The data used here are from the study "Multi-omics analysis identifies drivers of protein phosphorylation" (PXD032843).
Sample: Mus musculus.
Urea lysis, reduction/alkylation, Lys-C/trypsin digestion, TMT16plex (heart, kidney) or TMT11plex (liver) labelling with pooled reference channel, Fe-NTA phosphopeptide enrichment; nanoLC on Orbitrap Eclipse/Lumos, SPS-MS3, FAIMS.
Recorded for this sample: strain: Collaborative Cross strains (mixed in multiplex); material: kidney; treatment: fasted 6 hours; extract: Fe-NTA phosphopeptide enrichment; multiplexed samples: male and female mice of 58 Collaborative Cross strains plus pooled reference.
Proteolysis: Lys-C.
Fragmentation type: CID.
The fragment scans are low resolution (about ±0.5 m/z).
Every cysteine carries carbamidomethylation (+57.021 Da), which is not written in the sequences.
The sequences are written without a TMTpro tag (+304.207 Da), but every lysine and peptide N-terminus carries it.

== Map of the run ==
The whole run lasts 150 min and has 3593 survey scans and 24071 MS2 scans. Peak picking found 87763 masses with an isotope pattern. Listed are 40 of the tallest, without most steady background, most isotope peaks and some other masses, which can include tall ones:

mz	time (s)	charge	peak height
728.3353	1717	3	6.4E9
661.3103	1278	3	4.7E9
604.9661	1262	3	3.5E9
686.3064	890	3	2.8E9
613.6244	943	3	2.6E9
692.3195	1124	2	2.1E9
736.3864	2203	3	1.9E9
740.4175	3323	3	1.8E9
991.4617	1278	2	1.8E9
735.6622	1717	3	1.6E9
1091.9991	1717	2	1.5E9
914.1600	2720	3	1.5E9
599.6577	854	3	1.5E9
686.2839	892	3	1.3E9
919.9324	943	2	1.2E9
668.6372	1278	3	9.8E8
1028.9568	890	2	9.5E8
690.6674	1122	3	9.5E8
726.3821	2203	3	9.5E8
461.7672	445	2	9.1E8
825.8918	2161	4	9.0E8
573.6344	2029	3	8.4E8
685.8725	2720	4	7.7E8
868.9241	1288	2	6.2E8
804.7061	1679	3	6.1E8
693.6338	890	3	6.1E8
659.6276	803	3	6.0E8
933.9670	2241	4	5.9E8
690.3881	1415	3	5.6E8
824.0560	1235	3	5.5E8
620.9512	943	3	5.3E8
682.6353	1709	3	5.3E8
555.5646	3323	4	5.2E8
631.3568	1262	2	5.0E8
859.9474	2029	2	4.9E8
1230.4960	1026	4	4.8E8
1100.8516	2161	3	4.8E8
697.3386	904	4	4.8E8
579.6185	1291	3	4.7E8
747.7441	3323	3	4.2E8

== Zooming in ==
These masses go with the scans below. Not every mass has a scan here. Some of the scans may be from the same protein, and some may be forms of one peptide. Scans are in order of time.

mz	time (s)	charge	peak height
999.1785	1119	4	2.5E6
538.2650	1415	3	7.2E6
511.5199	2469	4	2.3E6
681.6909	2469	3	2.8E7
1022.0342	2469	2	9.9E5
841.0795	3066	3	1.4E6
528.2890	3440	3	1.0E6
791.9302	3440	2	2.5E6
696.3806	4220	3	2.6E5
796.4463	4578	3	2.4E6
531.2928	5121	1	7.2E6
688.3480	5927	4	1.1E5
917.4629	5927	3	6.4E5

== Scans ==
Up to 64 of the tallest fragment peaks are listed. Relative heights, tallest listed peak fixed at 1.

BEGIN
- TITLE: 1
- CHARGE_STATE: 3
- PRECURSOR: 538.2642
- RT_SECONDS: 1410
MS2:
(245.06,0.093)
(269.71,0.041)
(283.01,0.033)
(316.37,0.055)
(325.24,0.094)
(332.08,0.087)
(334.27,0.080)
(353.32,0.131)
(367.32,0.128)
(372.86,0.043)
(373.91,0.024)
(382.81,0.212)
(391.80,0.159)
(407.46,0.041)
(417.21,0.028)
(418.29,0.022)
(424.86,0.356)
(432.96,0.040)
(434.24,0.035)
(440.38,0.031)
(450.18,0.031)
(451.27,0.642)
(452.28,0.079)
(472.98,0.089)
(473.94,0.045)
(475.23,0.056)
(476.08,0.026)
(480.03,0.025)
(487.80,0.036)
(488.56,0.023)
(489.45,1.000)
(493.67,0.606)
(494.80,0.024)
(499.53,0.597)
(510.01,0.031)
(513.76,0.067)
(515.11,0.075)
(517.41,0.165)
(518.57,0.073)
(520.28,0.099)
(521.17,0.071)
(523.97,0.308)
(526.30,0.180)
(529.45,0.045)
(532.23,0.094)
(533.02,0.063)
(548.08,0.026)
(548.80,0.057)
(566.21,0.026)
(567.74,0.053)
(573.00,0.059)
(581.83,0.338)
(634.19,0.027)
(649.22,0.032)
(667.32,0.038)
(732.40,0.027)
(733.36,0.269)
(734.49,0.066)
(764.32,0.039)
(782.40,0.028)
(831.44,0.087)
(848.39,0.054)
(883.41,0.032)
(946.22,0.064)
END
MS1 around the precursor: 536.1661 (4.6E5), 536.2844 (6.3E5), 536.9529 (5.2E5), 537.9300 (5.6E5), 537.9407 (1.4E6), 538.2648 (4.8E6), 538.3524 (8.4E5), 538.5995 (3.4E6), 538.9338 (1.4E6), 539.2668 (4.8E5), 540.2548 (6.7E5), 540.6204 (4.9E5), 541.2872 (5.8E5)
Peaks accounted for:
489.45  b6-H3PO4++
451.27  y1
581.83  b7++
382.81  y4++
520.28  y2-H2O
532.23  precursor-H2O+++
452.28  y1 13C
848.39  b5-H3PO4
764.32  y4
667.32  y3
Best hit: SM[+15.9949]ET[+79.9663]PESK
Match confidence: likely, 65%
Alternatives: S[+79.9663]M[+15.9949]ETPESK, long shot, 30%
Protein: Zinc finger and BTB domain-containing protein 14 (Zbtb14, Q08376)

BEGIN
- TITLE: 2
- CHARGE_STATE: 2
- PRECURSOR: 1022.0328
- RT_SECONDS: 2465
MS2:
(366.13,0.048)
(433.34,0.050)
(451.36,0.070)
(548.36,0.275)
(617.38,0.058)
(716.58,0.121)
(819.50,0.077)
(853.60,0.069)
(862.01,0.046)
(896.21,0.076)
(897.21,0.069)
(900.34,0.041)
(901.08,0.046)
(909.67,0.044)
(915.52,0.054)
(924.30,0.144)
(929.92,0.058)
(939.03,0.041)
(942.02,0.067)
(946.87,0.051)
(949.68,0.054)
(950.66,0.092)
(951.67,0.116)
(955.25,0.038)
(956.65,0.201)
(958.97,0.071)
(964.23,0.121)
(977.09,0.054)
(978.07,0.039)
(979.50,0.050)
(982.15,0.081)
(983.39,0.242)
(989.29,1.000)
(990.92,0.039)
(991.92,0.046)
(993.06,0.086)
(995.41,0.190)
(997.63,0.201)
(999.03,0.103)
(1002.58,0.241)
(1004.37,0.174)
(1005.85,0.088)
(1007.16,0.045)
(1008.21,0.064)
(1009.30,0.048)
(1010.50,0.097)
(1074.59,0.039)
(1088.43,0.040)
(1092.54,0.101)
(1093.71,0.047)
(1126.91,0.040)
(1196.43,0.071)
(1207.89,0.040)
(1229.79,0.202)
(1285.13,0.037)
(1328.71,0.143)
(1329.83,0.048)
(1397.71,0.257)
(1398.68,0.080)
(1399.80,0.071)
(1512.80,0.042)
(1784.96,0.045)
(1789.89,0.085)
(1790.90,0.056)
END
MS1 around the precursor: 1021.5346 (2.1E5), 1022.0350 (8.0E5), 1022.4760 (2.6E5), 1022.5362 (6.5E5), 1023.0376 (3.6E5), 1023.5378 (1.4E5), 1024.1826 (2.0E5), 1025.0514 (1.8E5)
Peaks accounted for:
548.36  y2
1397.71  b10-H3PO4
1229.79  b8
1328.71  b9
716.58  y4-H3PO4
951.67  y5
1092.54  b7
1398.68  b10-H3PO4 13C
819.50  b5
451.36  y1
853.60  y5-H3PO4
617.38  y3-H3PO4
979.50  b6
1329.83  b9 13C
1093.71  b7 13C
1512.80  y11-H3PO4
1074.59  b7-H2O
Best hit: QLGSECLHVS[+79.9663]PK
Match confidence: near certain, 99%
Protein: Acyl-coenzyme A thioesterase 1 (Acot1, O55137)

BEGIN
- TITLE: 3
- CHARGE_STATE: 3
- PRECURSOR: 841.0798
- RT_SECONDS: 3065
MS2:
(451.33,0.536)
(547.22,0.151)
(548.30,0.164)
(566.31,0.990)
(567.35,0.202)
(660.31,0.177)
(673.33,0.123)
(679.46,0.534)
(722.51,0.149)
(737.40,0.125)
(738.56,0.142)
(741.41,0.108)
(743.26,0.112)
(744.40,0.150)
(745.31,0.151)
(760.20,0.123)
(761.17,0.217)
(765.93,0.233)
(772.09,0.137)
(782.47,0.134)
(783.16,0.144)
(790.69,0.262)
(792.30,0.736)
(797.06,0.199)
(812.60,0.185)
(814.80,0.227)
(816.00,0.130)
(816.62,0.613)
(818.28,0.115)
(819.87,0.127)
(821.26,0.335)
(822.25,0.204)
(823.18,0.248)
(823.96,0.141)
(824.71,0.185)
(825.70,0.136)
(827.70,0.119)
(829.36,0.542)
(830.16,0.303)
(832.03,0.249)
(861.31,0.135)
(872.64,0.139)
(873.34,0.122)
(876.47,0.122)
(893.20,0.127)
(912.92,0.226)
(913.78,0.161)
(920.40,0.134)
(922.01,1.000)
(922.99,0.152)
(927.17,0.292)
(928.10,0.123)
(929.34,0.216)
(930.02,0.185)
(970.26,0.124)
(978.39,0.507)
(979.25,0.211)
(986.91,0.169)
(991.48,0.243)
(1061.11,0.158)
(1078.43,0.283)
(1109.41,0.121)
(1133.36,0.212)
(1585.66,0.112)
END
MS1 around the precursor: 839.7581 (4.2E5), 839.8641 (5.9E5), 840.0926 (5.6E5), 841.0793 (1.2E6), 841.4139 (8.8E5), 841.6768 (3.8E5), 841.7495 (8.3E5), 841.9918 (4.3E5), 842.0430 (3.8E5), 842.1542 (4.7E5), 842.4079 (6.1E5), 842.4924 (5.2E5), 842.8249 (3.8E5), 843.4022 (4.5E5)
Peaks accounted for:
922.01  b13++
566.31  y2
451.33  y1
679.46  y3
978.39  b14++
1078.43  b7
991.48  b6
765.93  y10++
912.92  b13-H2O++
929.34  b14-H3PO4++
567.35  y2 13C
660.31  b3
986.91  b15-H3PO4++
548.30  y2-H2O
547.22  b2
744.40  b11-H3PO4++
722.51  y9++
673.33  y9-H3PO4++
876.47  b5
873.34  b13-H3PO4++
1585.66  b11
Best hit: LELSEDSPNS[+79.9663]EQELDK
Match confidence: very likely, 90%
Alternatives: LELSEDS[+79.9663]PNSEQELDK, long shot, 10%
Protein: Sickle tail protein (Skt, A2AQ25)

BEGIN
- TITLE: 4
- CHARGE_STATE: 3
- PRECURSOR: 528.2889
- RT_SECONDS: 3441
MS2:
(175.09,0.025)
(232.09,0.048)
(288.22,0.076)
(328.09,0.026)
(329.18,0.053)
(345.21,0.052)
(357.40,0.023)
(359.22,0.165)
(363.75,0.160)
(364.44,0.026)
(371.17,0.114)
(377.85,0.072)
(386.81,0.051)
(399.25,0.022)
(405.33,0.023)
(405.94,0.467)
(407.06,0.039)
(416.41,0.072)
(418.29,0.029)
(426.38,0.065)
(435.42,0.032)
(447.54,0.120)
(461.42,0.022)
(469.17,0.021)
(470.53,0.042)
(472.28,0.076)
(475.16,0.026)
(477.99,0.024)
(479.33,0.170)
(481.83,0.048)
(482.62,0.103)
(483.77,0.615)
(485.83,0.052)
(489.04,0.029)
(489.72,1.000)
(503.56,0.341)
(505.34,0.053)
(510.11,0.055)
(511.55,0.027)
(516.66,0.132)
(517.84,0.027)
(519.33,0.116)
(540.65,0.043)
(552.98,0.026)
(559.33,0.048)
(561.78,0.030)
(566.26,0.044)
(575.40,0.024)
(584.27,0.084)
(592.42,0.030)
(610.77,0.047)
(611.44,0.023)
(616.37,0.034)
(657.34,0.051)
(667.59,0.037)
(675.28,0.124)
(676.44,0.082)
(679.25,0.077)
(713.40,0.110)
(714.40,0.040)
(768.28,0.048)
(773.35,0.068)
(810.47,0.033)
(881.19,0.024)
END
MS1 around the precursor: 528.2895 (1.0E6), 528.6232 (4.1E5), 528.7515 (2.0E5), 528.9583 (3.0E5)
Peaks accounted for:
483.77  b6++
405.94  y8++
675.28  b4-H3PO4
447.54  y9-H3PO4++
713.40  y7
584.27  b8++
773.35  b4
505.34  b2
345.21  y3
232.09  y2
714.40  y7 13C
616.37  y6
810.47  y8
592.42  b3
418.29  b1
175.09  y1
399.25  y4-NH3
Best hit: LSST[+79.9663]PPLSALGR
Match confidence: very likely, 90%
Alternatives: LSS[+79.9663]TPPLSALGR, long shot, 5%
Protein: Integrator complex subunit 1 (Ints1, Q6P4S8)

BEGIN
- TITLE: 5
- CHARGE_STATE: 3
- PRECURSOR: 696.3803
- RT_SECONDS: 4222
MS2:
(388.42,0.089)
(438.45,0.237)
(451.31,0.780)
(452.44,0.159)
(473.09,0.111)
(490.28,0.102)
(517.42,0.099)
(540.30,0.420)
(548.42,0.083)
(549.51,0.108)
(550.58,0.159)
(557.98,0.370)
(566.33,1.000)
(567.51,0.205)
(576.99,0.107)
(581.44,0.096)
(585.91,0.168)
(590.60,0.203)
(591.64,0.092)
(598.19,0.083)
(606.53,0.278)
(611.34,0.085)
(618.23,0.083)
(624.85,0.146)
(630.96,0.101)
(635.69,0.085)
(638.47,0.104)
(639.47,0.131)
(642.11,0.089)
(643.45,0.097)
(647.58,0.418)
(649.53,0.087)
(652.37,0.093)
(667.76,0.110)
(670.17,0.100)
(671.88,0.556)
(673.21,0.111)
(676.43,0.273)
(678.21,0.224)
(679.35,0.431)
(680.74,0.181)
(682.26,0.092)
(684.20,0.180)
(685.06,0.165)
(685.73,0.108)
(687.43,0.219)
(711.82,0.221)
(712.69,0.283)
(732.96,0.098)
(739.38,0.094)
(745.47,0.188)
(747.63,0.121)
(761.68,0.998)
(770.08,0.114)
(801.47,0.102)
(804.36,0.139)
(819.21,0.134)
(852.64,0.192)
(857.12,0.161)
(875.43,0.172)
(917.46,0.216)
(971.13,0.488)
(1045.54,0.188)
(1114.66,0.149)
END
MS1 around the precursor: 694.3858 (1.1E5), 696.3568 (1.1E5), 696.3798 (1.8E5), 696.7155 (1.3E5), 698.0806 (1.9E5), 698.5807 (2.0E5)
Peaks accounted for:
566.33  y2
761.68  b11++
451.31  y1
557.98  b8-H3PO4++
711.82  b10++
917.46  b6
567.51  y2 13C
1045.54  b7
875.43  y5
585.91  y7++
452.44  y1 13C
804.36  b5
770.08  b12-H3PO4++
Best hit: DVVDALQS[+79.9663]PLVDK
Match confidence: near certain, 99%
Protein: Acyl-coenzyme A thioesterase 1 (Acot1, O55137)

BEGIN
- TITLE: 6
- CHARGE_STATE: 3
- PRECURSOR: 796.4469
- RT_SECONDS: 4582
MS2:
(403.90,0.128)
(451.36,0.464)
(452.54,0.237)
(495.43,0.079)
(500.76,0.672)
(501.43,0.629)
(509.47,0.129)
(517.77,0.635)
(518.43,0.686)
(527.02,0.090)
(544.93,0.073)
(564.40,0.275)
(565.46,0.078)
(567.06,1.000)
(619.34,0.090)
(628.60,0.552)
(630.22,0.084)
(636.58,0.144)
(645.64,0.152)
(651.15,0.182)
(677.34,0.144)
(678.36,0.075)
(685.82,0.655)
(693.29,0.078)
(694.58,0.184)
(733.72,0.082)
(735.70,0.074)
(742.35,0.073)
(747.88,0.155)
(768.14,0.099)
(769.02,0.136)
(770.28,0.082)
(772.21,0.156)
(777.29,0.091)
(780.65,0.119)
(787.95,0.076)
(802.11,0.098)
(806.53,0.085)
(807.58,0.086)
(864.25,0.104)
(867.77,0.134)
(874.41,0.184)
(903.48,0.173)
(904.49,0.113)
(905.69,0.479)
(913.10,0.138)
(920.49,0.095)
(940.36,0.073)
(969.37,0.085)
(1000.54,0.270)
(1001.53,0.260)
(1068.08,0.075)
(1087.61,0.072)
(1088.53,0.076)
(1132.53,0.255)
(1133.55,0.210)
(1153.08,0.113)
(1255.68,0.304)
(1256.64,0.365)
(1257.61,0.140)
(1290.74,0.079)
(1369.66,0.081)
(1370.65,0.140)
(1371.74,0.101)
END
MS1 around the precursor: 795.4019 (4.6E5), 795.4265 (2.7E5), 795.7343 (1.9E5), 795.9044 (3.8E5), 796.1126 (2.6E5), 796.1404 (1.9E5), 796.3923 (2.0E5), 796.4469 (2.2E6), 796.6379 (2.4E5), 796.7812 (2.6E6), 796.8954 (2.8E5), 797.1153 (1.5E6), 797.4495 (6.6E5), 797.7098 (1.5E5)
Peaks accounted for:
567.06  b6++
500.76  y6++
685.82  y10++
628.60  y9++
451.36  y1
1255.68  y9
564.40  y2
1000.54  y6
1132.53  b6
1133.55  b6 13C
694.58  b9++
651.15  b8++
903.48  y5
677.34  y3
1370.65  y10 or b9-NH3
509.47  b5++
403.90  y4++
619.34  y9-H2O++
806.53  y4
969.37  b14++
1369.66  b9-H2O
565.46  y2 13C
678.36  y3 13C
742.35  y11++
1087.61  y7
Best hit: RY[+79.9663]SLIDPASPPELLK
Match confidence: toss-up, 55%
Alternatives: RYS[+79.9663]LIDPASPPELLK, toss-up, 40%
Protein: CAP-Gly domain-containing linker protein 2 (Clip2, Q9Z0H8)

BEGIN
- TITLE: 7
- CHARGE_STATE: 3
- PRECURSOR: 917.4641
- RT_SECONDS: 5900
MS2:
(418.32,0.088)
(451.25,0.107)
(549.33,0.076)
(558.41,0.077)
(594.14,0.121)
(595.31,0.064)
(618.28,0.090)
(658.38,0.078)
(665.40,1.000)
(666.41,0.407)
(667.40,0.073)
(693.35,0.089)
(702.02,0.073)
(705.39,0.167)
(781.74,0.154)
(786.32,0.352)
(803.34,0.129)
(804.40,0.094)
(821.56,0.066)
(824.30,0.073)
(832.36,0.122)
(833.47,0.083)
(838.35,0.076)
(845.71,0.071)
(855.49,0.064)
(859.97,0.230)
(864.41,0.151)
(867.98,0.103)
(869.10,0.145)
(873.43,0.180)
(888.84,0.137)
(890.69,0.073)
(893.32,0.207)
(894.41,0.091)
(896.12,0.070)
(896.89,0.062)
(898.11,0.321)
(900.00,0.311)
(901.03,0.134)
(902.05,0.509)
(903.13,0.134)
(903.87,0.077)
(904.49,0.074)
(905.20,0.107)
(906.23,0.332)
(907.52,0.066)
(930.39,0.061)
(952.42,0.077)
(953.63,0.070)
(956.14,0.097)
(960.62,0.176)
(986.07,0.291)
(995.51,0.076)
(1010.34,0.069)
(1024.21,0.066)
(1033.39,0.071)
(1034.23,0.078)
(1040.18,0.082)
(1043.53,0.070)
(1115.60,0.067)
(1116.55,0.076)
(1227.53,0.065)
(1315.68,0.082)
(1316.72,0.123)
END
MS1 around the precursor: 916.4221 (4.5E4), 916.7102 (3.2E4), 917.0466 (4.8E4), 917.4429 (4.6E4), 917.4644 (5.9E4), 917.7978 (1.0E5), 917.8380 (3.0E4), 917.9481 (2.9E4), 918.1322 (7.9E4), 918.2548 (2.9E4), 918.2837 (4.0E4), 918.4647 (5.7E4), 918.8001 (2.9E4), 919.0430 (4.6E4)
Peaks accounted for:
665.40  y6
666.41  y6 13C
786.32  b12-H2O++
859.97  b13++
705.39  b4
832.36  y7
618.28  b3
418.32  b1
833.47  y7 13C
1315.68  b10
702.02  b11++
1033.39  y9
1115.60  b8
907.52  b14-H2O++
821.56  y8-H3PO4
Best hit: LSLSPISLAESWENSS[+79.9663]PPPQAR
Match confidence: very likely, 85%
Alternatives: another sequence or form, long shot, 15%
Protein: Predicted gene 7694 (Gm7694, J3QNH8)

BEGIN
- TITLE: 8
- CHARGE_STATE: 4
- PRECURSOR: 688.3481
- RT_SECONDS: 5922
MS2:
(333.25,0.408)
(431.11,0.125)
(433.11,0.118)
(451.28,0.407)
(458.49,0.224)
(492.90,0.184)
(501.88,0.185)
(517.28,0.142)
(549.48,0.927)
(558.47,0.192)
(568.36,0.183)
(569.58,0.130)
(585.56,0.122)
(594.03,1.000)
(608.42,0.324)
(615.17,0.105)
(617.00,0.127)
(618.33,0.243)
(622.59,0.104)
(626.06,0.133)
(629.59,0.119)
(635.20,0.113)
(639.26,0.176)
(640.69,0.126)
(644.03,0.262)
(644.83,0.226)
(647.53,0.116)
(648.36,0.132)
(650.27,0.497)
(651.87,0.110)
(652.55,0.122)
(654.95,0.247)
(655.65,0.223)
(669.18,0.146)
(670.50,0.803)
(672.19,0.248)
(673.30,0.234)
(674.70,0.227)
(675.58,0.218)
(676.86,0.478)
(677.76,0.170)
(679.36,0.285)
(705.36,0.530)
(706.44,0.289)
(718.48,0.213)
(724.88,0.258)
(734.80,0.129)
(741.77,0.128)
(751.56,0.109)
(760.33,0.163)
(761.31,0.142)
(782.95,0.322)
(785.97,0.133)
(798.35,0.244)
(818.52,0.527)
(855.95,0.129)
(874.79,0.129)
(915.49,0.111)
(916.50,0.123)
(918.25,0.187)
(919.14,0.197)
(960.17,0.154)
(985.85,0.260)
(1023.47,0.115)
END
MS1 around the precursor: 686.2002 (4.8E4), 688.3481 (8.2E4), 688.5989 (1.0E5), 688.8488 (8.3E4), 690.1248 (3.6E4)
Peaks accounted for:
594.03  b9++
705.36  b4
818.52  y14++
333.25  y6++
782.95  y13++
706.44  b4 13C
618.33  b3
674.70  y11++
718.48  y12++
568.36  y5
960.17  b15++
648.36  y6-NH3
874.79  y15++
916.50  b14++
1023.47  y18++
915.49  b6
Best hit: LSLSPISLAESWENSS[+79.9663]PPPQAR
Match confidence: very likely, 85%
Alternatives: LSLSPISLAESWENS[+79.9663]SPPPQAR, long shot, 10%
Protein: Predicted gene 7694 (Gm7694, J3QNH8)

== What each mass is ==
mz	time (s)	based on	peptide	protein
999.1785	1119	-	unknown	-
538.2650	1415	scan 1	SM[+15.9949]ET[+79.9663]PESK (site uncertain)	Zbtb14
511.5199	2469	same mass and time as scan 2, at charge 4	QLGSECLHVS[+79.9663]PK	Acot1
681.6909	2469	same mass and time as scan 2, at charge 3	QLGSECLHVS[+79.9663]PK	Acot1
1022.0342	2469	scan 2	QLGSECLHVS[+79.9663]PK	Acot1
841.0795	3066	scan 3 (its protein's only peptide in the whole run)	LELSEDSPNS[+79.9663]EQELDK (site uncertain)	Skt (rests on one peptide)
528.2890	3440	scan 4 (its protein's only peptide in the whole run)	LSST[+79.9663]PPLSALGR (site uncertain)	Ints1 (rests on one peptide)
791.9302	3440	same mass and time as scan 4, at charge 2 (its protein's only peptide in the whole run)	LSST[+79.9663]PPLSALGR (site uncertain)	Ints1 (rests on one peptide)
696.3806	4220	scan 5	DVVDALQS[+79.9663]PLVDK	Acot1
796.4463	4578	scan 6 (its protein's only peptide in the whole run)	RY[+79.9663]SLIDPASPPELLK (site uncertain)	Clip2 (rests on one peptide)
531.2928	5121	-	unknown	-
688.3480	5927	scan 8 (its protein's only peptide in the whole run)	LSLSPISLAESWENSS[+79.9663]PPPQAR (site uncertain)	Predicted gene 7694 (J3QNH8) (rests on one peptide)
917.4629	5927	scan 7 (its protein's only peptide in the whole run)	LSLSPISLAESWENSS[+79.9663]PPPQAR	Predicted gene 7694 (J3QNH8) (rests on one peptide)

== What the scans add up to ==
- Scans 2 and 5: 2 peptides of Acyl-coenzyme A thioesterase 1 (Acot1, O55137). These scans cover residues 291-303 and 407-418 of its 419 residues.